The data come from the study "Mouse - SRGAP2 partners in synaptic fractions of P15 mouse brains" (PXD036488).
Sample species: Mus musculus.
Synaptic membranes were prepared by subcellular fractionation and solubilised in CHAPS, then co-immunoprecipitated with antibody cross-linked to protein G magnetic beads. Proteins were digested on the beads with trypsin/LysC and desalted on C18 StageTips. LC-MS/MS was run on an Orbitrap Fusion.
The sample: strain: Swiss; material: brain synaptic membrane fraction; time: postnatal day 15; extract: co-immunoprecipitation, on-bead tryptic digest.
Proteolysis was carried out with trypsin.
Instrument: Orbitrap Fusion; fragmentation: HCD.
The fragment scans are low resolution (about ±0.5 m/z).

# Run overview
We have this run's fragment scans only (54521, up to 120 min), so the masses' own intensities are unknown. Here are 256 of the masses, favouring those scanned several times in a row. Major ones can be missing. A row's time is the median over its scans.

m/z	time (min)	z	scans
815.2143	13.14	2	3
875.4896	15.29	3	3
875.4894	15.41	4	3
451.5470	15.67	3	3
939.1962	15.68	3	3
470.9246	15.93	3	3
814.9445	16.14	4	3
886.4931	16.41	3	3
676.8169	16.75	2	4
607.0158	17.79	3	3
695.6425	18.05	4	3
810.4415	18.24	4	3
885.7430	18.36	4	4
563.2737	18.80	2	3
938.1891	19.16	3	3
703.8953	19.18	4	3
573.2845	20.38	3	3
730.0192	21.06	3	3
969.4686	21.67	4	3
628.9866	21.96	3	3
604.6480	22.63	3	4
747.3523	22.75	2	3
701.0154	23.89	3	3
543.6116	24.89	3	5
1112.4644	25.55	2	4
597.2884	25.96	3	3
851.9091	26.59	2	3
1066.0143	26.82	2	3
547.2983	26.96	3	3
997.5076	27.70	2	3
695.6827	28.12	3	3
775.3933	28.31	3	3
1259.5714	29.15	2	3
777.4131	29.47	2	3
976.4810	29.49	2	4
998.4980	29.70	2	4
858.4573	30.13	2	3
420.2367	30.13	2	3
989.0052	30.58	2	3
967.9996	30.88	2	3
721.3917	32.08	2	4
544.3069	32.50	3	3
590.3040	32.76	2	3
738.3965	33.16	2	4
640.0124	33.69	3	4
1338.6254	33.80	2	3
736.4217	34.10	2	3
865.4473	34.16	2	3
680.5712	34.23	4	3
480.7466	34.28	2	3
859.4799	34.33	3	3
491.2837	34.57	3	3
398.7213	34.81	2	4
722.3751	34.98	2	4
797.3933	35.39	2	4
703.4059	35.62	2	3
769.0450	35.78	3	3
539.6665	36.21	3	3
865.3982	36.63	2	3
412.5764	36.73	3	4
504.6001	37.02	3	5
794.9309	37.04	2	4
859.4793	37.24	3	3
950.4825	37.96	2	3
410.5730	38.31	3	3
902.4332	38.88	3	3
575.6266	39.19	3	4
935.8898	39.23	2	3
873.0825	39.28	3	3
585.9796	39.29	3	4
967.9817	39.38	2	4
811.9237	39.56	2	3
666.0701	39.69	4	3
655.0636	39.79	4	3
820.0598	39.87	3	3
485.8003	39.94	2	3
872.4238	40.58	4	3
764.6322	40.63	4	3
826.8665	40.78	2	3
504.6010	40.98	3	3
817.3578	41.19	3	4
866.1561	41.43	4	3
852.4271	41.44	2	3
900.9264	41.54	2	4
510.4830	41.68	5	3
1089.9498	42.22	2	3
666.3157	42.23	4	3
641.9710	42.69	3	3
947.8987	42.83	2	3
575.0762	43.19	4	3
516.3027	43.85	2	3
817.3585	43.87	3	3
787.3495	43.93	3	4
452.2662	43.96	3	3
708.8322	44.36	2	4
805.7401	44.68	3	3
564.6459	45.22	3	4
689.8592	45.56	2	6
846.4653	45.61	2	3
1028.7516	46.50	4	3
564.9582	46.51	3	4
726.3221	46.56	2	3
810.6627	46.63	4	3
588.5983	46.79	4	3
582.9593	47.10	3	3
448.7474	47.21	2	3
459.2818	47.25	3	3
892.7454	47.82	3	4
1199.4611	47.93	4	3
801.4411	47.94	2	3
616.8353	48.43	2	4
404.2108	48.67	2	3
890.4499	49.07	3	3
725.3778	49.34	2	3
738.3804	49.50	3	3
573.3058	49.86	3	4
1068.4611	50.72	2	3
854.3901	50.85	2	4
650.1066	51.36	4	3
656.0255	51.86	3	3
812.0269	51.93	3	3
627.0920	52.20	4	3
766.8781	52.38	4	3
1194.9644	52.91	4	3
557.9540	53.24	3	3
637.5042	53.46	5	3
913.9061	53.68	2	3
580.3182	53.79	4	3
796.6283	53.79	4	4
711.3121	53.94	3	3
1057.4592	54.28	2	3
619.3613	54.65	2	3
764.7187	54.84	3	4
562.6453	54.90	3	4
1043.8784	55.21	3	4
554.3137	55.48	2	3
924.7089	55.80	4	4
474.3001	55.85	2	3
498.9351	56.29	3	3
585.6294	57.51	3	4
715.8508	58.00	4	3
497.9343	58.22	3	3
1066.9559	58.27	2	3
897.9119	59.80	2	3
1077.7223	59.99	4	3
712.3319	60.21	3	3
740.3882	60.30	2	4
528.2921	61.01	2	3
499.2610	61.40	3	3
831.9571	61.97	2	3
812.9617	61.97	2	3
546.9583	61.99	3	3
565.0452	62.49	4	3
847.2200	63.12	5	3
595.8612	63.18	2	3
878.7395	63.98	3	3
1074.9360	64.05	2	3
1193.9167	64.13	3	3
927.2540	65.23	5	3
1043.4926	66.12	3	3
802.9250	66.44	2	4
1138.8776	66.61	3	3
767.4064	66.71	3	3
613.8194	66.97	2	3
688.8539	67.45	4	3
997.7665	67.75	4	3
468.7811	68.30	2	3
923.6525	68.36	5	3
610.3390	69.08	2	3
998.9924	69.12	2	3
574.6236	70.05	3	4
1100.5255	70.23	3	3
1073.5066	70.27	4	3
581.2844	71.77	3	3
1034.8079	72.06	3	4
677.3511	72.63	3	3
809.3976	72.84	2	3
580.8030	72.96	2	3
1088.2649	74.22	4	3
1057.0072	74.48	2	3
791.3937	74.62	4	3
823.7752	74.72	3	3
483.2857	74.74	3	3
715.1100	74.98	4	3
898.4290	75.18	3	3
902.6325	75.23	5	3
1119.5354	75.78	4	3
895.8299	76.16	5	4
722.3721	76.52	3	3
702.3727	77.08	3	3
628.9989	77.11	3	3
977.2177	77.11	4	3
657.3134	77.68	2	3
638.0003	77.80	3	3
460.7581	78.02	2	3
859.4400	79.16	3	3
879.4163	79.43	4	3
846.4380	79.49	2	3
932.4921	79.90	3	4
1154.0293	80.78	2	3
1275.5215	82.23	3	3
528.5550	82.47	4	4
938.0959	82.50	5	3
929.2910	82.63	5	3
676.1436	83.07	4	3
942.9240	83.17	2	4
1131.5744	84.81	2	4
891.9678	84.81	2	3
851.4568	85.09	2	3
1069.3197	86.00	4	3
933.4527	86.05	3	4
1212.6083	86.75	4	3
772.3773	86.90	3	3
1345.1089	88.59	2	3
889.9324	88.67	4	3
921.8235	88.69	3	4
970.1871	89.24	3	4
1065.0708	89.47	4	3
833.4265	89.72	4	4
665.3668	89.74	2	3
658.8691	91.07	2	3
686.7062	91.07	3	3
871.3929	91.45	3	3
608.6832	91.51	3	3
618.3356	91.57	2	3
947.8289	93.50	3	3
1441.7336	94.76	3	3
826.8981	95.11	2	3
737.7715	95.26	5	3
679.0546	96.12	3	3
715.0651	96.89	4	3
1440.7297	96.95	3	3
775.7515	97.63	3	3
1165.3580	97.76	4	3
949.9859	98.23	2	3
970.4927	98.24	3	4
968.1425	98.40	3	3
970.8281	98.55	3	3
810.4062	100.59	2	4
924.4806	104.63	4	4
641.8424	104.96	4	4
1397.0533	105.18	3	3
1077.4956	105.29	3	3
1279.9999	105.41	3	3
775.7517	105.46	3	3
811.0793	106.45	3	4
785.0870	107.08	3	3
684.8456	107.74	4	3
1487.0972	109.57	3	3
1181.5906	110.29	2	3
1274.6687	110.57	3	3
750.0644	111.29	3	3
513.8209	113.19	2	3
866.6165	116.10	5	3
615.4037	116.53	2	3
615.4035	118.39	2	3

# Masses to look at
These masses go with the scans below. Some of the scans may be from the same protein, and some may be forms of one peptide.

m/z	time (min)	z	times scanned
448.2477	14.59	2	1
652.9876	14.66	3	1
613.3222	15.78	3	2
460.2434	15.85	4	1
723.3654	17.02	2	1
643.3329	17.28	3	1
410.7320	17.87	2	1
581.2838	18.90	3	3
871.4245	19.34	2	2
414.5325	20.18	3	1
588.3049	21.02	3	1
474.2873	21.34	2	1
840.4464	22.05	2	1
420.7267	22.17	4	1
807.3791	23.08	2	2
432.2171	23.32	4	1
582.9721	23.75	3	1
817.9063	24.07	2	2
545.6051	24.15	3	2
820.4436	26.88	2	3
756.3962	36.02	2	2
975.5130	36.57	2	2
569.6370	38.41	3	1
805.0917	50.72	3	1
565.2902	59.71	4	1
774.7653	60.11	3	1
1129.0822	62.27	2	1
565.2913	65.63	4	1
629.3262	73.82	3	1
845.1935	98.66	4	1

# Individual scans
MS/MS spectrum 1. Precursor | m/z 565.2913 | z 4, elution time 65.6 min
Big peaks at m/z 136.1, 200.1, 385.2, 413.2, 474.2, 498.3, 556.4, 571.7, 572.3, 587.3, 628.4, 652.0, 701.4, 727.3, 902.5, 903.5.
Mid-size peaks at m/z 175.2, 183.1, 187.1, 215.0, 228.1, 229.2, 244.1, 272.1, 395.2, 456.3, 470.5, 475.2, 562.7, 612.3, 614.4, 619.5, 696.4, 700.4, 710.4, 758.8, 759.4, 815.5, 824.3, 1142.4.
Peptide call: ESRDHTTLSDIYLN(+0.98)NIIPR (likely, 80%) / ESRDHTTLSDIYLNN(+0.98)IIPR (unlikely, 15%)
The fragments leave the site open.
Protein: SLIT-ROBO Rho GTPase-activating protein 2 (Srgap2, Q91Z67)
What each peak is, taking the likeliest candidate:
  175.2 y1+
  272.1 y2+
  385.2 y3+
  498.3 y4+
  612.3 y5+
  727.3 y6+
  187.1 b3++
  1142.4 b10+
  571.7 b10++
  628.4 b11++
  824.3 b14++
  562.7 b10-H2O++
  136.1 imm Y

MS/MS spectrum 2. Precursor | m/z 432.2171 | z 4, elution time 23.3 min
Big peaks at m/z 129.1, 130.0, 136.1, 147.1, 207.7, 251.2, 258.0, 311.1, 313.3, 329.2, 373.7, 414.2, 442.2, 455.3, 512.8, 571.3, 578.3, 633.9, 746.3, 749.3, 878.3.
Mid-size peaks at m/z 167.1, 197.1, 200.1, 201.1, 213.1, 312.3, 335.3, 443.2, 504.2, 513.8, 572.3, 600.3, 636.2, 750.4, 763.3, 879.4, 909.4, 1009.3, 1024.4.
Peptide call: KAEIEMDYSRNLEK (confident, 99%)
Protein: SLIT-ROBO Rho GTPase-activating protein 2 (Srgap2, Q91Z67)
What each peak is:
  147.1 y1+
  746.3 y6+
  373.7 y6++
  909.4 y7+
  455.3 y7++
  1024.4 y8+
  512.8 y8++
  578.3 y9++
  200.1 b2+
  329.2 b3+
  442.2 b4+
  571.3 b5+
  129.1 y1-H2O+
  258.0 y2-H2O+
  311.1 b3-H2O+
  414.2 a4+
  136.1 imm Y
  443.2 b4+ iso1
  572.3 b5+ iso1

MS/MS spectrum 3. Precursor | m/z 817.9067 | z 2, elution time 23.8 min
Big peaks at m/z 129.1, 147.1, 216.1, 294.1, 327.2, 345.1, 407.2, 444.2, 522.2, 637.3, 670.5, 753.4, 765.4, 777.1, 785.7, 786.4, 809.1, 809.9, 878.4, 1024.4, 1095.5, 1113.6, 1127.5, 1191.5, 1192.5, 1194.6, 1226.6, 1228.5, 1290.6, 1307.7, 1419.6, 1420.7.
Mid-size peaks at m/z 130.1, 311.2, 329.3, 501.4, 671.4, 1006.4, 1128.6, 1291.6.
Peptide call: SKEVGQQLQDDLM(+15.99)K (confident, 99%)
Protein: SLIT-ROBO Rho GTPase-activating protein 2 (Srgap2, Q91Z67)
What each peak is:
  147.1 y1+
  294.1 y2+
  407.2 y3+
  522.2 y4+
  637.3 y5+
  765.4 y6+
  878.4 y7+
  1006.4 y8+
  1191.5 y10+
  1290.6 y11+
  1419.6 y12+
  216.1 b2+
  345.1 b3+
  444.2 b4+
  501.4 b5+
  1113.6 b10+
  1228.5 b11+
  129.1 y1-H2O+
  327.2 b3-H2O+
  1095.5 b10-H2O+
  809.1 prec-H2O++
  1192.5 y10+ iso1
  1291.6 y11+ iso1
  1420.7 y12+ iso1

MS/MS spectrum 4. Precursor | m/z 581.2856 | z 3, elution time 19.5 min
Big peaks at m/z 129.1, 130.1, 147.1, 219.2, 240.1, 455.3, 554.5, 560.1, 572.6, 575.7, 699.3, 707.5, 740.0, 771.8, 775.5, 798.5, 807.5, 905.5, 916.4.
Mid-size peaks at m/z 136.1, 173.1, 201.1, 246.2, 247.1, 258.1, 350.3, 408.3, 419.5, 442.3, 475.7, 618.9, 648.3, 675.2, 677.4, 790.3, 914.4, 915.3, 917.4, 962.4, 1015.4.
Relative to scan 2, the neutral mass is about 16.00 Da heavier. Recurring here: scan 2's b4+, y1+ and y7++.
Peptide call: KAEIEM(+15.99)DYSRNLEK (confident, 99%)
Protein: SLIT-ROBO Rho GTPase-activating protein 2 (Srgap2, Q91Z67)
What each peak is:
  147.1 y1+
  455.3 y7++
  707.5 y11++
  771.8 y12++
  807.5 y13++
  442.3 b4+
  677.4 b11++
  129.1 y1-H2O+
  258.1 y2-H2O+
  798.5 b13++ or y13-H2O++
  136.1 imm Y

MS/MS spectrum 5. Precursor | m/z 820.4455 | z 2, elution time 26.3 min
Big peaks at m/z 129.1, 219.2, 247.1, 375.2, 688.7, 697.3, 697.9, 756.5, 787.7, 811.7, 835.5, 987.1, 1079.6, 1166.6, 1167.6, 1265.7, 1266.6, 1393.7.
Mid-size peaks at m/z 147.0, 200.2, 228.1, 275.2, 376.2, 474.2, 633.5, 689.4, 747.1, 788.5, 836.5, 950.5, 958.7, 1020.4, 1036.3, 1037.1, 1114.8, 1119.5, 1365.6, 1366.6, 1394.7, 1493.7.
Peptide call: FVQVSEDSGRLFKK (confident, 99%)
Protein: SLIT-ROBO Rho GTPase-activating protein 2 (Srgap2, Q91Z67)
What each peak is:
  147.0 y1+
  275.2 y2+
  835.5 y7+
  950.5 y8+
  1079.6 y9+
  1166.6 y10+
  1265.7 y11+
  633.5 y11++
  1393.7 y12+
  697.3 y12++
  747.1 y13++
  247.1 b2+
  375.2 b3+
  474.2 b4+
  1365.6 b12+
  1493.7 b13+
  129.1 y1-H2O+
  219.2 a2+
  811.7 prec-H2O++
  376.2 b3+ iso1
  836.5 y7+ iso1
  1167.6 y10+ iso1
  1266.6 y11+ iso1
  1366.6 b12+ iso1
  1394.7 y12+ iso1

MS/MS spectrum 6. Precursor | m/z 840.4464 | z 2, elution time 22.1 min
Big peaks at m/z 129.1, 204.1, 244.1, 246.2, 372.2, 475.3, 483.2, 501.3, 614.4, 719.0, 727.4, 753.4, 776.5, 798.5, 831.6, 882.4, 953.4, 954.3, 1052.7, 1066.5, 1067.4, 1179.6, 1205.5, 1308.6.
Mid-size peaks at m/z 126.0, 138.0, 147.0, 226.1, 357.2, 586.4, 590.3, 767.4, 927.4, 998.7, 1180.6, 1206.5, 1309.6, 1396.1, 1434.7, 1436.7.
Peptide call: KDKEIIAEYDTQVK (confident, 99%)
Protein: SLIT-ROBO Rho GTPase-activating protein 2 (Srgap2, Q91Z67)
What each peak is:
  147.0 y1+
  246.2 y2+
  475.3 y4+
  590.3 y5+
  753.4 y6+
  882.4 y7+
  953.4 y8+
  1066.5 y9+
  1179.6 y10+
  1308.6 y11+
  1436.7 y12+
  719.0 y12++
  776.5 y13++
  244.1 b2+
  372.2 b3+
  501.3 b4+
  614.4 b5+
  727.4 b6+
  798.5 b7+
  927.4 b8+
  1205.5 b10+
  1434.7 b12+
  129.1 y1-H2O+
  357.2 y3-NH3+
  226.1 b2-H2O+
  483.2 b4-H2O+
  586.4 a5+
  767.4 b13++ or y13-H2O++
  831.6 prec-H2O++
  954.3 y8+ iso1
  1067.4 y9+ iso1
  1180.6 y10+ iso1
  1206.5 b10+ iso1
  1309.6 y11+ iso1

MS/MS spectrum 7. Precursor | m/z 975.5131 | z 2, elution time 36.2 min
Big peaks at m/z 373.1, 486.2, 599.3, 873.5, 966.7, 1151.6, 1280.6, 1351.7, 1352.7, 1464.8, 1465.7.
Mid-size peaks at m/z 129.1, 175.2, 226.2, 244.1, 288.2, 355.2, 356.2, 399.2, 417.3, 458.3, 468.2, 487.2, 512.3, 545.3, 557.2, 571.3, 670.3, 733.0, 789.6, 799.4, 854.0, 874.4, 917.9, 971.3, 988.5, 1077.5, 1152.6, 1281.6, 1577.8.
Peptide call: DKEIIAEYDTQVKEIR (confident, 98%)
Protein: SLIT-ROBO Rho GTPase-activating protein 2 (Srgap2, Q91Z67)
What each peak is:
  175.2 y1+
  288.2 y2+
  417.3 y3+
  545.3 y4+
  873.5 y7+
  988.5 y8+
  1151.6 y9+
  1280.6 y10+
  1351.7 y11+
  1464.8 y12+
  733.0 y12++
  1577.8 y13+
  789.6 y13++
  854.0 y14++
  917.9 y15++
  244.1 b2+
  373.1 b3+
  486.2 b4+
  599.3 b5+
  670.3 b6+
  799.4 b7+
  1077.5 b9+
  399.2 y3-H2O+
  226.2 b2-H2O+
  355.2 b3-H2O+
  468.2 b4-H2O+
  458.3 a4+
  571.3 a5+
  966.7 prec-H2O++
  487.2 b4+ iso1
  874.4 y7+ iso1
  1152.6 y9+ iso1
  1281.6 y10+ iso1
  1352.7 y11+ iso1
  1465.7 y12+ iso1

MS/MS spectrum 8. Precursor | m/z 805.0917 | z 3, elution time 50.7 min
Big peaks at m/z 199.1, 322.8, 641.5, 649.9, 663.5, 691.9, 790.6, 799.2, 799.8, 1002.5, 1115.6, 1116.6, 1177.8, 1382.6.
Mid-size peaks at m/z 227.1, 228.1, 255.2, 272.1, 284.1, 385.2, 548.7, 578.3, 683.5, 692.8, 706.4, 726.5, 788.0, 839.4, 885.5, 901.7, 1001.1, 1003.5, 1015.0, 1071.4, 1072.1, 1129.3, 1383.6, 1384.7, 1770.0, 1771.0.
Peptide call: RESRDHTTLSDIYLNNIIPR (confident, 99%)
Protein: SLIT-ROBO Rho GTPase-activating protein 2 (Srgap2, Q91Z67)
What each peak is:
  272.1 y2+
  385.2 y3+
  726.5 y6+
  839.4 y7+
  1002.5 y8+
  1115.6 y9+
  1770.0 y15+
  885.5 y15++
  1129.3 y19++
  322.8 b5++
  548.7 b9++
  649.9 b11++
  706.4 b12++
  788.0 b13++
  901.7 b15++
  1015.0 b17++
  1071.4 b18++
  255.2 y2-NH3+
  799.2 prec-H2O+++
  1003.5 y8+ iso1
  1116.6 y9+ iso1
  1771.0 y15+ iso1

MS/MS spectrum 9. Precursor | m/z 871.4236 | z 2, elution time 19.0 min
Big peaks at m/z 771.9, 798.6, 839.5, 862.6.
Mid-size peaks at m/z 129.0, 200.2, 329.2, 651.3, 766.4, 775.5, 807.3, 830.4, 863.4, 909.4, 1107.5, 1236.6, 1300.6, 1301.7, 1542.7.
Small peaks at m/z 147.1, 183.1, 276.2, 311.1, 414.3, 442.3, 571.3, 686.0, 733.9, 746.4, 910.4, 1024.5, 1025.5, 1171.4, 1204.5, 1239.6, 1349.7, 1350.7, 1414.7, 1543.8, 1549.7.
The same neutral mass as scan 4, at another charge and at about the same time. Shared peaks include that scan's b4+, y1+, y12++ and y13++.
Peptide call: KAEIEM(+15.99)DYSRNLEK (confident, 99%)
Protein: SLIT-ROBO Rho GTPase-activating protein 2 (Srgap2, Q91Z67)
What each peak is:
  147.1 y1+
  276.2 y2+
  746.4 y6+
  909.4 y7+
  1024.5 y8+
  1171.4 y9+
  1300.6 y10+
  1542.7 y12+
  771.9 y12++
  807.3 y13++
  200.2 b2+
  329.2 b3+
  442.3 b4+
  571.3 b5+
  1239.6 b10+
  733.9 b12++
  129.0 y1-H2O+
  183.1 b2-NH3+
  311.1 b3-H2O+
  414.3 a4+
  798.6 b13++ or y13-H2O++
  862.6 prec-H2O++
  910.4 y7+ iso1
  1025.5 y8+ iso1
  1543.8 y12+ iso1

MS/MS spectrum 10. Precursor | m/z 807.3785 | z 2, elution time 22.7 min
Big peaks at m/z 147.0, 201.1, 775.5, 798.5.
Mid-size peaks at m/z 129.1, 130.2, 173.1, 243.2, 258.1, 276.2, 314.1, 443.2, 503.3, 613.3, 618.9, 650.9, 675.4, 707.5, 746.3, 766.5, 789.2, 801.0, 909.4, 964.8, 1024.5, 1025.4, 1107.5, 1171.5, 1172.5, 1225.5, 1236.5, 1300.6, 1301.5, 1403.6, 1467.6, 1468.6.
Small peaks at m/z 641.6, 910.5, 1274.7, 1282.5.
Relative to scan 9, the neutral mass is about 128.09 Da lighter. The peaks in common include that scan's y1+, y2+, y6+, y7+, y8+, y9+ and y10+. Shifted by that mass, divided by the ion's charge: that scan's b3+ to 201.1 (b2+ here), b4+ to 314.1 (b3+ here), b5+ to 443.2 (b4+ here), y12++ to 707.5 (y11++ here).
Peptide call: AEIEM(+15.99)DYSRNLEK (confident, 99%)
Protein: SLIT-ROBO Rho GTPase-activating protein 2 (Srgap2, Q91Z67)
What each peak is:
  147.0 y1+
  276.2 y2+
  503.3 y4+
  746.3 y6+
  909.4 y7+
  1024.5 y8+
  1171.5 y9+
  1300.6 y10+
  650.9 y10++
  707.5 y11++
  201.1 b2+
  314.1 b3+
  443.2 b4+
  1225.5 b10+
  613.3 b10++
  1467.6 b12+
  129.1 y1-H2O+
  258.1 y2-H2O+
  1282.5 y10-H2O+
  173.1 a2+
  798.5 prec-H2O++
  910.5 y7+ iso1
  1301.5 y10+ iso1
  1468.6 b12+ iso1

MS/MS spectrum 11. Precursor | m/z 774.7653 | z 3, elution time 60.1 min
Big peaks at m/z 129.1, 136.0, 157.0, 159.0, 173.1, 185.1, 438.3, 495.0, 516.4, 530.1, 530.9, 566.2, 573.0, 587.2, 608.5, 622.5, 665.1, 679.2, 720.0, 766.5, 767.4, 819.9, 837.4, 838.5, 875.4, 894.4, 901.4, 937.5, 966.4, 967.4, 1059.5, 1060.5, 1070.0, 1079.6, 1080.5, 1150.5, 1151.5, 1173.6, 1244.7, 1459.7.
Peptide call: AIKARNEYLLALEATNASVFK (probable, 90%)
Protein: SLIT-ROBO Rho GTPase-activating protein 2 (Srgap2, Q91Z67)
What each peak is:
  766.5 y7+
  837.4 y8+
  966.4 y9+
  1079.6 y10+
  1150.5 y11+
  1070.0 y19++
  185.1 b2+
  1059.5 b9+
  587.2 b10++
  622.5 b11++
  679.2 b12++
  129.1 y1-H2O+
  157.0 a2+
  136.0 imm Y
  767.4 y7+ iso1
  967.4 y9+ iso1
  1151.5 y11+ iso1

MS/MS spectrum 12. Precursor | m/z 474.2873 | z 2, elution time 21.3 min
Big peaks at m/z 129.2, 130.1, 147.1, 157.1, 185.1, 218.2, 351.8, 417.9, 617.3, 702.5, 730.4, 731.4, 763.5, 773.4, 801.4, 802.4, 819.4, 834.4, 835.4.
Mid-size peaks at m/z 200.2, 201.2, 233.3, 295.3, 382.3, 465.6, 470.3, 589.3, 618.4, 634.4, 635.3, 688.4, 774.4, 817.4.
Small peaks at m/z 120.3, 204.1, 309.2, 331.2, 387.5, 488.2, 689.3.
Peptide call: LAERFLAK (confident, 99%)
Protein: SLIT-ROBO Rho GTPase-activating protein 2 (Srgap2, Q91Z67)
What each peak is:
  147.1 y1+
  218.2 y2+
  331.2 y3+
  634.4 y5+
  763.5 y6+
  382.3 y6++
  834.4 y7+
  417.9 y7++
  185.1 b2+
  470.3 b4+
  617.3 b5+
  730.4 b6+
  801.4 b7+
  200.2 y2-H2O+
  817.4 y7-NH3+
  157.1 a2+
  589.3 a5+
  465.6 prec-H2O++
  120.3 imm F
  618.4 b5+ iso1
  731.4 b6+ iso1
  802.4 b7+ iso1
  835.4 y7+ iso1

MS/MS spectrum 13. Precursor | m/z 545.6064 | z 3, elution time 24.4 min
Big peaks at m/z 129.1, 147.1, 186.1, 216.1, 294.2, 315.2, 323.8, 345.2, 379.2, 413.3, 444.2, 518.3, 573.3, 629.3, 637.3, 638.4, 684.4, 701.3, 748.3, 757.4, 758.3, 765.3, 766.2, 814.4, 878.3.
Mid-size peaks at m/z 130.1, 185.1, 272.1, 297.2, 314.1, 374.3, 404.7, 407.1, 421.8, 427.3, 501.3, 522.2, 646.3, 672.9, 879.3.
The same neutral mass as scan 3, in a different charge state. Recurring here: scan 3's b5+, y1+, y2+, y3+, y4+, y5+, y6+ and y7+.
Peptide call: SKEVGQQLQDDLM(+15.99)K (confident, 99%)
Protein: SLIT-ROBO Rho GTPase-activating protein 2 (Srgap2, Q91Z67)
What each peak is:
  147.1 y1+
  294.2 y2+
  407.1 y3+
  522.2 y4+
  637.3 y5+
  765.3 y6+
  878.3 y7+
  646.3 y11++
  216.1 b2+
  345.2 b3+
  444.2 b4+
  501.3 b5+
  629.3 b6+
  315.2 b6++
  757.4 b7+
  379.2 b7++
  129.1 y1-H2O+
  748.3 y6-NH3+
  638.4 y5+ iso1
  758.3 b7+ iso1
  766.2 y6+ iso1
  879.3 y7+ iso1

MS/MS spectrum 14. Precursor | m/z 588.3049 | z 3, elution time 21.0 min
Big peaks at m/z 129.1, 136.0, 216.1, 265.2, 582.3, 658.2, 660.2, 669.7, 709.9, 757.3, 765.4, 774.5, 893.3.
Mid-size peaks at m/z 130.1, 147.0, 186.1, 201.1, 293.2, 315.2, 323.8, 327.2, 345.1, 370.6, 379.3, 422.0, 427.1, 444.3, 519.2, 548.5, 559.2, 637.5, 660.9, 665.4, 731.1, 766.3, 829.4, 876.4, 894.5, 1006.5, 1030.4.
Peptide call: no reliable match

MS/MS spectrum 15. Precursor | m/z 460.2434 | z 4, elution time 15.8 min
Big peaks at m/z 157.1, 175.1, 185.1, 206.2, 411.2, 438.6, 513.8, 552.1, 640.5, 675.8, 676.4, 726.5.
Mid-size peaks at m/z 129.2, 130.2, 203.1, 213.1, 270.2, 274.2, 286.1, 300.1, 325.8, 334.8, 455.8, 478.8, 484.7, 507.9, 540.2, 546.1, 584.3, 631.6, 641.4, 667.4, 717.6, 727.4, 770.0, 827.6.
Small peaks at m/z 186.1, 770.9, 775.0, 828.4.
Peptide call: SPDSTANVRIEEKHVR (confident, 99%)
Protein: SLIT-ROBO Rho GTPase-activating protein 2 (Srgap2, Q91Z67)
What each peak is:
  175.1 y1+
  274.2 y2+
  411.2 y3+
  206.2 y3++
  270.2 y4++
  334.8 y5++
  640.5 y10++
  675.8 y11++
  726.5 y12++
  484.7 y12+++
  770.0 y13++
  513.8 y13+++
  827.6 y14++
  552.1 y14+++
  584.3 y15+++
  185.1 b2+
  300.1 b3+
  631.6 y10-H2O++
  717.6 y12-H2O++
  157.1 a2+ or y1-H2O+

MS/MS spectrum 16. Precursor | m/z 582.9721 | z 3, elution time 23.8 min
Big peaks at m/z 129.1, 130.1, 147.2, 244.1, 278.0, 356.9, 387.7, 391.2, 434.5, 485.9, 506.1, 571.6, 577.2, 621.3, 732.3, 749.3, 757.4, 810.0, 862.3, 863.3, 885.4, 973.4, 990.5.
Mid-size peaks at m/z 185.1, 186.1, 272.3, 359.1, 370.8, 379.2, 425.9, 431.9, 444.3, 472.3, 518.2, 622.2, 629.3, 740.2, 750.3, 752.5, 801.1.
Against scan 3, this peptide measures about 112.10 Da heavier. Shared peaks include that scan's y1+. Shifted by that mass: that scan's y5+ to 749.3 (y6+ here), y7+ to 990.5 (y8+ here).
Peptide call: KSKEVGQQLQDDLMK (confident, 99%)
Protein: SLIT-ROBO Rho GTPase-activating protein 2 (Srgap2, Q91Z67)
What each peak is:
  147.2 y1+
  278.0 y2+
  391.2 y3+
  621.3 y5+
  749.3 y6+
  862.3 y7+
  431.9 y7++
  990.5 y8+
  810.0 y14++
  629.3 b6+
  757.4 b7+
  379.2 b7++
  885.4 b8+
  129.1 y1-H2O+
  732.3 y6-NH3+
  973.4 y8-NH3+
  801.1 b14++ or y14-H2O++
  577.2 prec-H2O+++
  622.2 y5+ iso1
  750.3 y6+ iso1
  863.3 y7+ iso1

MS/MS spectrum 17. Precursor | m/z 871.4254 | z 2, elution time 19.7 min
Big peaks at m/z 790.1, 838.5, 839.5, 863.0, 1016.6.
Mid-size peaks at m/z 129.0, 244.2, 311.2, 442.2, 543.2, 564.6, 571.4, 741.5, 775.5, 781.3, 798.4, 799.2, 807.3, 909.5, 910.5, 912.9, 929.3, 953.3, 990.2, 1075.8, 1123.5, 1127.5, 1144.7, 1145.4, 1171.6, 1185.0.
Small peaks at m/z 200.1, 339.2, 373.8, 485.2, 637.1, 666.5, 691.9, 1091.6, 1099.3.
Same precursor as scan 9. Shared peaks include scan 9's b2+, b4+, b5+, y7+, y9+ and y13++.
Peptide call: KAEIEM(+15.99)DYSRNLEK (probable, 90%)
Protein: SLIT-ROBO Rho GTPase-activating protein 2 (Srgap2, Q91Z67)
What each peak is:
  909.5 y7+
  1171.6 y9+
  807.3 y13++
  200.1 b2+
  442.2 b4+
  571.4 b5+
  129.0 y1-H2O+
  485.2 y4-H2O+
  311.2 b3-H2O+
  543.2 a5+
  798.4 b13++ or y13-H2O++
  910.5 y7+ iso1

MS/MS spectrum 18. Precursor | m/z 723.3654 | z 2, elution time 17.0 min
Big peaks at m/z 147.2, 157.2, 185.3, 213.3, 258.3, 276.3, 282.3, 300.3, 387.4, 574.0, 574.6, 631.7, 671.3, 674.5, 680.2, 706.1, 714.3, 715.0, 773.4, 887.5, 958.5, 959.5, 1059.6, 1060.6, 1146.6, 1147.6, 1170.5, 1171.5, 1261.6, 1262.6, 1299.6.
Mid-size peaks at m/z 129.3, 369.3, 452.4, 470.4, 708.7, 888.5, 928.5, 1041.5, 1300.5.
Compared with scan 15, this peptide measures about 392.23 Da lighter. The peaks in common include scan 15's b2+ and b3+. Moved by the same mass, divided by the ion's charge: that scan's y13++ to 574.0 (y10++ here), y14++ to 631.7 (y11++ here).
Peptide call: SPDSTANVRIEEK (confident, 99%)
Protein: SLIT-ROBO Rho GTPase-activating protein 2 (Srgap2, Q91Z67)
What each peak is:
  147.2 y1+
  276.3 y2+
  674.5 y5+
  773.4 y6+
  887.5 y7+
  958.5 y8+
  1059.6 y9+
  1146.6 y10+
  574.0 y10++
  1261.6 y11+
  631.7 y11++
  680.2 y12++
  185.3 b2+
  300.3 b3+
  928.5 b9+
  1041.5 b10+
  1170.5 b11+
  1299.6 b12+
  129.3 y1-H2O+
  282.3 b3-H2O+
  369.3 b4-H2O+
  470.4 b5-H2O+
  157.2 a2+
  387.4 y6++ or b4+
  714.3 prec-H2O++
  888.5 y7+ iso1
  959.5 y8+ iso1
  1060.6 y9+ iso1
  1147.6 y10+ iso1
  1171.5 b11+ iso1
  1262.6 y11+ iso1
  1300.5 b12+ iso1

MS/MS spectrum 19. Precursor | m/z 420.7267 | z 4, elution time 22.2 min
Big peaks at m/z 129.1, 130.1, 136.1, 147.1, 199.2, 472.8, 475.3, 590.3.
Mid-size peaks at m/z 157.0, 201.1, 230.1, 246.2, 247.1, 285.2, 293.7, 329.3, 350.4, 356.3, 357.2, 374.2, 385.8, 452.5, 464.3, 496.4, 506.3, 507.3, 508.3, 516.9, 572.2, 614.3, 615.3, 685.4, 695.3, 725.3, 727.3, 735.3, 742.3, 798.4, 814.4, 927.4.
Same neutral mass as scan 6, in a different charge state and at about the same time. Shared peaks include that scan's b5+, b6+, b7+, b8+, y1+, y2+, y4+ and y5+.
Peptide call: KDKEIIAEYDTQVK (probable, 95%)
Protein: SLIT-ROBO Rho GTPase-activating protein 2 (Srgap2, Q91Z67)
What each peak is:
  147.1 y1+
  246.2 y2+
  374.2 y3+
  475.3 y4+
  590.3 y5+
  614.3 b5+
  727.3 b6+
  798.4 b7+
  927.4 b8+
  464.3 b8++
  129.1 y1-H2O+
  357.2 y3-NH3+
  572.2 y5-H2O+
  735.3 y6-H2O+
  136.1 imm Y
  615.3 b5+ iso1

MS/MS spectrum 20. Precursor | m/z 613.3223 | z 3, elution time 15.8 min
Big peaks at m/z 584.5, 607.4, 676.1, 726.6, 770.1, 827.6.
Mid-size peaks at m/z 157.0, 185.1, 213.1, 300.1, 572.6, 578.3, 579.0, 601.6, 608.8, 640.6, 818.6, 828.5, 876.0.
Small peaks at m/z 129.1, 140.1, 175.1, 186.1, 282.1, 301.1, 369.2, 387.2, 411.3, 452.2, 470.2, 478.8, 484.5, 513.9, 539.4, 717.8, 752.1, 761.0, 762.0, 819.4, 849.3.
Same neutral mass as scan 15, in a different charge state and at about the same time. Recurring here: scan 15's y3+, y10++, y11++, y12++, y13++, y13+++, y14++ and y15+++.
Peptide call: SPDSTANVRIEEKHVR (confident, 99%)
Protein: SLIT-ROBO Rho GTPase-activating protein 2 (Srgap2, Q91Z67)
What each peak is:
  175.1 y1+
  411.3 y3+
  539.4 y4+
  640.6 y10++
  676.1 y11++
  726.6 y12++
  770.1 y13++
  513.9 y13+++
  827.6 y14++
  876.0 y15++
  584.5 y15+++
  185.1 b2+
  300.1 b3+
  387.2 b4+
  761.0 y13-H2O++
  818.6 y14-H2O++
  282.1 b3-H2O+
  157.0 a2+ or y1-H2O+
  607.4 prec-H2O+++

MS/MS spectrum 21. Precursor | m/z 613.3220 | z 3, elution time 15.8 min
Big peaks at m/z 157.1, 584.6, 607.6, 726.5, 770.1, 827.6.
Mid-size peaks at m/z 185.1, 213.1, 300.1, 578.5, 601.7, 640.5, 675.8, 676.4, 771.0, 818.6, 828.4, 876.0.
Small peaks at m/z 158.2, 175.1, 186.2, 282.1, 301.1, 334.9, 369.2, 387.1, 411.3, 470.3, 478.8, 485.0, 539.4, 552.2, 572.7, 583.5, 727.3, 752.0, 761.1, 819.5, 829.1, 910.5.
Same neutral mass as scan 15, at another charge and at about the same time. Recurring here: that scan's y3+, y10++, y11++, y12++, y13++, y14++, y14+++ and y15+++.
Peptide call: SPDSTANVRIEEKHVR (confident, 99%)
Protein: SLIT-ROBO Rho GTPase-activating protein 2 (Srgap2, Q91Z67)
What each peak is:
  175.1 y1+
  411.3 y3+
  539.4 y4+
  583.5 y9++
  640.5 y10++
  675.8 y11++
  726.5 y12++
  770.1 y13++
  827.6 y14++
  552.2 y14+++
  876.0 y15++
  584.6 y15+++
  185.1 b2+
  300.1 b3+
  387.1 b4+
  761.1 y13-H2O++
  818.6 y14-H2O++
  578.5 y15-H2O+++
  282.1 b3-H2O+
  157.1 a2+ or y1-H2O+
  607.6 prec-H2O+++

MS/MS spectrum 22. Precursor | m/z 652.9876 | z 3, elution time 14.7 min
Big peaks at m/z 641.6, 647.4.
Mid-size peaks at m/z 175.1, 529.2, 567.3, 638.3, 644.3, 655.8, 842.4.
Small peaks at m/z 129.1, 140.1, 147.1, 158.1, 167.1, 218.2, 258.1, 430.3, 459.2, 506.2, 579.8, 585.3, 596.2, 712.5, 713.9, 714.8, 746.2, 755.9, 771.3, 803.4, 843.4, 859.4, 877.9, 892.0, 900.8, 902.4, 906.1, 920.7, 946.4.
Peptide call: QEDRQTPRSPDSTANVR (confident, 99%)
Protein: SLIT-ROBO Rho GTPase-activating protein 2 (Srgap2, Q91Z67)
What each peak is:
  175.1 y1+
  459.2 y4+
  647.4 y6+
  859.4 y8+
  946.4 y9+
  714.8 y13++
  567.3 y15+++
  258.1 b2+
  529.2 b4+
  506.2 b8++
  655.8 b11++
  892.0 b16++

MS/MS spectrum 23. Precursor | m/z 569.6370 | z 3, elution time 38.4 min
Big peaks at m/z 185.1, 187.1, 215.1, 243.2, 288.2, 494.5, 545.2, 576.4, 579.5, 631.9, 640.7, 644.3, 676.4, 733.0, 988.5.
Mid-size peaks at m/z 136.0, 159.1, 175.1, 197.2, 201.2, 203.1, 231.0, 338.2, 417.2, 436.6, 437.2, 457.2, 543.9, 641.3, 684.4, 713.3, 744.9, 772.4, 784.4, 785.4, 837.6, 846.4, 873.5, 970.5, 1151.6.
Against scan 7, the neutral mass is about 243.12 Da lighter. The peaks in common include scan 7's y1+, y2+, y3+, y4+, y7+, y8+, y9+ and y12++. Shifted by that mass: scan 7's b4+ to 243.2 (b2+ here).
Peptide call: EIIAEYDTQVKEIR (confident, 98%)
Protein: SLIT-ROBO Rho GTPase-activating protein 2 (Srgap2, Q91Z67)
What each peak is:
  175.1 y1+
  288.2 y2+
  417.2 y3+
  545.2 y4+
  644.3 y5+
  772.4 y6+
  873.5 y7+
  437.2 y7++
  988.5 y8+
  1151.6 y9+
  576.4 y9++
  640.7 y10++
  676.4 y11++
  733.0 y12++
  243.2 b2+
  970.5 y8-H2O+
  631.9 y10-H2O++
  338.2 b3-H2O+
  215.1 a2+
  136.0 imm Y

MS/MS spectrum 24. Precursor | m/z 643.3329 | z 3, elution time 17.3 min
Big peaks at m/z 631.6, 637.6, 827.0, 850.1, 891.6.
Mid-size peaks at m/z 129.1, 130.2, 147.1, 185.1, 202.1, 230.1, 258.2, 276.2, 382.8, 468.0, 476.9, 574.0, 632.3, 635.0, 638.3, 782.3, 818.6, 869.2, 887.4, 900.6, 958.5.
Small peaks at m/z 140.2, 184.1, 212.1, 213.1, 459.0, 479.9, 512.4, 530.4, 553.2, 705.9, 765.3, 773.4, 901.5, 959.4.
Compared with scan 18, the neutral mass is about 482.26 Da heavier. Shared peaks include scan 18's y1+, y2+, y6+, y7+, y8+, y10++ and y11++. Shifted by that mass: that scan's b3+ to 782.3 (b7+ here).
Peptide call: QTPRSPDSTANVRIEEK (confident, 99%)
Protein: SLIT-ROBO Rho GTPase-activating protein 2 (Srgap2, Q91Z67)
What each peak is:
  147.1 y1+
  276.2 y2+
  773.4 y6+
  887.4 y7+
  958.5 y8+
  479.9 y8++
  530.4 y9++
  574.0 y10++
  631.6 y11++
  850.1 y15++
  900.6 y16++
  230.1 b2+
  782.3 b7+
  869.2 b8+
  705.9 b13++
  827.0 b15++
  891.6 b16++
  129.1 y1-H2O+
  258.2 y2-H2O+
  212.1 b2-H2O+
  553.2 b5-NH3+
  765.3 b7-NH3+
  202.1 a2+
  637.6 prec-H2O+++
  959.4 y8+ iso1

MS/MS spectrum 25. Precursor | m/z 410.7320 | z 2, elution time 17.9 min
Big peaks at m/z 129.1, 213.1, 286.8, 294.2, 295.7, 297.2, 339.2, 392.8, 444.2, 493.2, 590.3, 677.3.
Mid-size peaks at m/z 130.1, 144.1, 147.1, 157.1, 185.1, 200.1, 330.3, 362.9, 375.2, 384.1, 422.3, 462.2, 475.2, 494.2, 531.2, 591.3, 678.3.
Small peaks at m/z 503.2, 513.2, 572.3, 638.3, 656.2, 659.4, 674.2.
Peptide call: (+42.01)-TSPAKFK (confident, 99%)
Protein: SLIT-ROBO Rho GTPase-activating protein 2 (Srgap2, Q91Z67)
What each peak is:
  147.1 y1+
  294.2 y2+
  422.3 y3+
  493.2 y4+
  590.3 y5+
  295.7 y5++
  677.3 y6+
  339.2 y6++
  144.1 b1+
  674.2 b6+
  129.1 y1-H2O+
  475.2 y4-H2O+
  572.3 y5-H2O+
  659.4 y6-H2O+
  330.3 y6-H2O++
  213.1 b2-H2O+
  656.2 b6-H2O+
  494.2 y4+ iso1
  591.3 y5+ iso1
  678.3 y6+ iso1

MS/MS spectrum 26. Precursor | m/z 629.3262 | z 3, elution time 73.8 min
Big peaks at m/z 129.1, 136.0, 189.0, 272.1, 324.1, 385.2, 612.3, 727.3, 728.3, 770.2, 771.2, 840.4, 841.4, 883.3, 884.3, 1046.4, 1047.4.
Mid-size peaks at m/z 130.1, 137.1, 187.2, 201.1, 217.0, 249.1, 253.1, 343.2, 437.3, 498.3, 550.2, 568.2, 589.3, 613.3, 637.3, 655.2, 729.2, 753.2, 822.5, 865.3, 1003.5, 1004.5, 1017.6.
Peptide call: DHTTLSDIYLN(+0.98)NIIPR (possible, 55%) / DHTTLSDIYLNN(+0.98)IIPR (possible, 45%)
The fragments leave the site open.
Protein: SLIT-ROBO Rho GTPase-activating protein 2 (Srgap2, Q91Z67)
What each peak is, taking the likeliest candidate:
  272.1 y2+
  385.2 y3+
  498.3 y4+
  612.3 y5+
  727.3 y6+
  840.4 y7+
  1003.5 y8+
  253.1 b2+
  568.2 b5+
  655.2 b6+
  770.2 b7+
  883.3 b8+
  1046.4 b9+
  550.2 b5-H2O+
  637.3 b6-H2O+
  865.3 b8-H2O+
  136.0 imm Y
  771.2 b7+ iso1
  884.3 b8+ iso1

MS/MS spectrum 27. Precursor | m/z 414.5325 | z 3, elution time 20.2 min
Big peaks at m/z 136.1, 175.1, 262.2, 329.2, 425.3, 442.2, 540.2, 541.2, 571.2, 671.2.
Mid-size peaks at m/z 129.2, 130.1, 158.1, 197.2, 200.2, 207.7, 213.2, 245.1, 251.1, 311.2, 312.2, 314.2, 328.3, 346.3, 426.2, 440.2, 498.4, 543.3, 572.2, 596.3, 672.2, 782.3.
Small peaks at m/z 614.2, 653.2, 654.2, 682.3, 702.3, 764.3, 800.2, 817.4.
Relative to scan 2, this peptide measures about 484.26 Da lighter. The peaks in common include scan 2's b2+, b3+, b4+ and b5+. Moved by the same mass, divided by the ion's charge: scan 2's y6+ to 262.2 (y2+ here), y7+ to 425.3 (y3+ here), y7++ to 213.2 (y3++ here), y8+ to 540.2 (y4+ here).
Peptide call: KAEIEMDYSR (confident, 99%)
Protein: SLIT-ROBO Rho GTPase-activating protein 2 (Srgap2, Q91Z67)
What each peak is:
  175.1 y1+
  262.2 y2+
  425.3 y3+
  213.2 y3++
  540.2 y4+
  671.2 y5+
  800.2 y6+
  200.2 b2+
  329.2 b3+
  442.2 b4+
  571.2 b5+
  702.3 b6+
  817.4 b7+
  158.1 y1-NH3+
  245.1 y2-NH3+
  653.2 y5-H2O+
  782.3 y6-H2O+
  311.2 b3-H2O+
  136.1 imm Y
  426.2 y3+ iso1
  541.2 y4+ iso1
  572.2 b5+ iso1
  672.2 y5+ iso1

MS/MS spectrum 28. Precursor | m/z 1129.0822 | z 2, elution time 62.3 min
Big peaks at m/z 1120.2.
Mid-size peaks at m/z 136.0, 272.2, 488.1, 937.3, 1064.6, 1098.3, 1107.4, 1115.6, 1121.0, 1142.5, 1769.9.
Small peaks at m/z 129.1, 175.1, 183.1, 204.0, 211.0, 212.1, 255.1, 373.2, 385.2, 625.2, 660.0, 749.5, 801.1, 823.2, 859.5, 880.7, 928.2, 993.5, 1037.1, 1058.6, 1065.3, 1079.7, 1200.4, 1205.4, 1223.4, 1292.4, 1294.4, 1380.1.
Relative to scan 8, the neutral mass is about 156.10 Da lighter. The peaks in common include scan 8's y2+, y3+, y9+ and y15+. Shifted by that mass, divided by the ion's charge: that scan's b18++ to 993.5 (b17++ here).
Peptide call: ESRDHTTLSDIYLNNIIPR (confident, 99%)
Protein: SLIT-ROBO Rho GTPase-activating protein 2 (Srgap2, Q91Z67)
What each peak is:
  175.1 y1+
  272.2 y2+
  385.2 y3+
  1115.6 y9+
  1769.9 y15+
  1064.6 y18++
  373.2 b3+
  488.1 b4+
  625.2 b5+
  1142.5 b10+
  993.5 b17++
  255.1 y2-NH3+
  1120.2 prec-H2O++
  136.0 imm Y

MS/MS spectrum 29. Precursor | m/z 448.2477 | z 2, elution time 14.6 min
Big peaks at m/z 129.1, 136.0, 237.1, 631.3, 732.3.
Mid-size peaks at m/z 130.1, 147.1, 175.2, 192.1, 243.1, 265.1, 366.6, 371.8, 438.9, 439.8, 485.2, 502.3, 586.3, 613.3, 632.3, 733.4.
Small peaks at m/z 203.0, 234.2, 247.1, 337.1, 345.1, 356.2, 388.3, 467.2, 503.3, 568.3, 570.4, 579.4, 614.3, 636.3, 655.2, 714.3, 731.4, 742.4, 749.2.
Peptide call: YTENKLK (confident, 99%)
Protein: SLIT-ROBO Rho GTPase-activating protein 2 (Srgap2, Q91Z67)
What each peak is:
  147.1 y1+
  388.3 y3+
  502.3 y4+
  631.3 y5+
  732.3 y6+
  265.1 b2+
  636.3 b5+
  129.1 y1-H2O+
  243.1 y2-NH3+
  485.2 y4-NH3+
  613.3 y5-H2O+
  714.3 y6-H2O+
  247.1 b2-H2O+
  731.4 b6-H2O+
  237.1 a2+
  503.3 y4+ iso1
  632.3 y5+ iso1
  733.4 y6+ iso1

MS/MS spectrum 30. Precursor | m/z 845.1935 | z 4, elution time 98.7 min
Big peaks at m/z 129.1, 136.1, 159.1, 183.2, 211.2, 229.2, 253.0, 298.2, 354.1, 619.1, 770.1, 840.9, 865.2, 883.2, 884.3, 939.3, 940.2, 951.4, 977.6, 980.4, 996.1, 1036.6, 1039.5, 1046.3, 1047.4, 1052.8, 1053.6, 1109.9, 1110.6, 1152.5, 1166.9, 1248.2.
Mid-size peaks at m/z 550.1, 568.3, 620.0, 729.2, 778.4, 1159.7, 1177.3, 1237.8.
Peptide call: DHTTLSDIYLNNIIPRFVQVSEDSGRLFK (probable, 90%)
Protein: SLIT-ROBO Rho GTPase-activating protein 2 (Srgap2, Q91Z67)
What each peak is:
  951.4 y8+
  939.3 y16++
  996.1 y17++
  1052.8 y18++
  1109.9 y19++
  1166.9 y20++
  1248.2 y21++
  253.0 b2+
  568.3 b5+
  770.1 b7+
  1046.3 b9+
  129.1 y1-H2O+
  550.1 b5-H2O+
  865.2 b8-H2O+
  354.1 b3+ or y6++
  883.2 b8+ or y15++
  840.9 prec-H2O++++
  136.1 imm Y
  1047.4 b9+ iso1

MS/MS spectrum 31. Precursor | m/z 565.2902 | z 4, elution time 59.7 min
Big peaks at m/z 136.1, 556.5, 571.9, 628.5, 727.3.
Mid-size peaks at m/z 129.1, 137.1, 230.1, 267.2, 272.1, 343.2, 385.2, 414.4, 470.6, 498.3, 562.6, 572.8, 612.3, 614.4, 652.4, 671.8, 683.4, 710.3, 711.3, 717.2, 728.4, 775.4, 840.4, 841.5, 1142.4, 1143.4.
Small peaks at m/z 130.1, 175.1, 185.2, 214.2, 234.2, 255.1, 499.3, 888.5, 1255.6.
Against scan 28, the neutral mass is about 0.98 Da heavier. Shared peaks include that scan's b10+, y1+, y2+ and y3+.
Peptide call: ESRDHTTLSDIYLN(+0.98)NIIPR (likely, 80%) / ESRDHTTLSDIYLNN(+0.98)IIPR (unlikely, 10%)
The fragments leave the site open.
Protein: SLIT-ROBO Rho GTPase-activating protein 2 (Srgap2, Q91Z67)
What each peak is, taking the likeliest candidate:
  175.1 y1+
  272.1 y2+
  385.2 y3+
  498.3 y4+
  612.3 y5+
  727.3 y6+
  840.4 y7+
  414.4 b7++
  470.6 b8++
  1142.4 b10+
  571.9 b10++
  1255.6 b11+
  628.5 b11++
  255.1 y2-NH3+
  562.6 b10-H2O++
  136.1 imm Y
  499.3 y4+ iso1
  728.4 y6+ iso1
  841.5 y7+ iso1

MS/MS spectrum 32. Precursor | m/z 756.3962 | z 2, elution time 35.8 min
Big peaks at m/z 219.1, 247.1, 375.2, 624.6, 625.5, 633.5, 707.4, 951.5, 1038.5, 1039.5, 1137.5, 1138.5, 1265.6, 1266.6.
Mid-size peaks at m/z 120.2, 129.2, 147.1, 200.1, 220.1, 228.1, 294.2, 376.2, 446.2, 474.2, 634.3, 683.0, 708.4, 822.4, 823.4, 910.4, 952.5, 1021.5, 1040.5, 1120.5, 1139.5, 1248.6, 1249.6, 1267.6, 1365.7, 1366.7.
Against scan 5, this peptide measures about 128.10 Da lighter. The peaks in common include scan 5's b2+, b3+, b4+, b12+ and y1+. Shifted by that mass: scan 5's y7+ to 707.4 (y6+ here), y8+ to 822.4 (y7+ here), y9+ to 951.5 (y8+ here), y10+ to 1038.5 (y9+ here), y11+ to 1137.5 (y10+ here).
Peptide call: FVQVSEDSGRLFK (confident, 99%)
Protein: SLIT-ROBO Rho GTPase-activating protein 2 (Srgap2, Q91Z67)
What each peak is:
  147.1 y1+
  294.2 y2+
  707.4 y6+
  822.4 y7+
  951.5 y8+
  1038.5 y9+
  1137.5 y10+
  1265.6 y11+
  633.5 y11++
  683.0 y12++
  247.1 b2+
  375.2 b3+
  474.2 b4+
  1365.7 b12+
  129.2 y1-H2O+
  1021.5 y9-NH3+
  1120.5 y10-NH3+
  1248.6 y11-NH3+
  219.1 a2+
  446.2 a4+
  376.2 b3+ iso1
  708.4 y6+ iso1
  952.5 y8+ iso1
  1039.5 y9+ iso1
  1138.5 y10+ iso1
  1249.6 y11-NH3+ iso1
  1266.6 y11+ iso1
  1366.7 b12+ iso1

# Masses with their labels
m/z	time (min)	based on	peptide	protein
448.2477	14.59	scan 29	YTENKLK	Srgap2
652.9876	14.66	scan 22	QEDRQTPRSPDSTANVR	Srgap2
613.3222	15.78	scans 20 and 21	SPDSTANVRIEEKHVR	Srgap2
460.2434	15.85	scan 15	SPDSTANVRIEEKHVR	Srgap2
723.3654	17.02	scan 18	SPDSTANVRIEEK	Srgap2
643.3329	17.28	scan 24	QTPRSPDSTANVRIEEK	Srgap2
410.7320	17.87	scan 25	(+42.01)-TSPAKFK	Srgap2
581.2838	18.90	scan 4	KAEIEM(+15.99)DYSRNLEK	Srgap2
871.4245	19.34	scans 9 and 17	KAEIEM(+15.99)DYSRNLEK	Srgap2
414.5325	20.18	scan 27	KAEIEMDYSR	Srgap2
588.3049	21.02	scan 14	not assigned	-
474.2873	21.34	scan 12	LAERFLAK	Srgap2
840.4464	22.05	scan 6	KDKEIIAEYDTQVK	Srgap2
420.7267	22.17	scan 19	KDKEIIAEYDTQVK	Srgap2
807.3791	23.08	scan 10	AEIEM(+15.99)DYSRNLEK	Srgap2
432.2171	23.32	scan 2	KAEIEMDYSRNLEK	Srgap2
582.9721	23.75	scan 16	KSKEVGQQLQDDLMK	Srgap2
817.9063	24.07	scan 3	SKEVGQQLQDDLM(+15.99)K	Srgap2
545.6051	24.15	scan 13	SKEVGQQLQDDLM(+15.99)K	Srgap2
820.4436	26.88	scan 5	FVQVSEDSGRLFKK	Srgap2
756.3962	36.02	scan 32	FVQVSEDSGRLFK	Srgap2
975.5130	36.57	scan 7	DKEIIAEYDTQVKEIR	Srgap2
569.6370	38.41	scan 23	EIIAEYDTQVKEIR	Srgap2
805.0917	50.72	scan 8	RESRDHTTLSDIYLNNIIPR	Srgap2
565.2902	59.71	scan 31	ESRDHTTLSDIYLN(+0.98)NIIPR (site uncertain)	Srgap2
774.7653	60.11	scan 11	AIKARNEYLLALEATNASVFK	Srgap2
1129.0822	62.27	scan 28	ESRDHTTLSDIYLNNIIPR	Srgap2
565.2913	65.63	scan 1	ESRDHTTLSDIYLN(+0.98)NIIPR (site uncertain)	Srgap2
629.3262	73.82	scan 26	DHTTLSDIYLN(+0.98)NIIPR (site uncertain)	Srgap2
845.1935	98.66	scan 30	DHTTLSDIYLNNIIPRFVQVSEDSGRLFK	Srgap2

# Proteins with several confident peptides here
- Scans 1, 2, 3, 4, 5, 6, 7, 8, 9, 10, 11, 12, 13, 15, 16, 17, 18, 19, 20, 21, 22, 23, 24, 25, 26, 27, 28, 29, 30, 31 and 32: 22 peptides of SLIT-ROBO Rho GTPase-activating protein 2 (Srgap2, Q91Z67). These scans cover residues 2-25, 56-77, 108-155, 198-221 and 239-266 of its 1071 residues.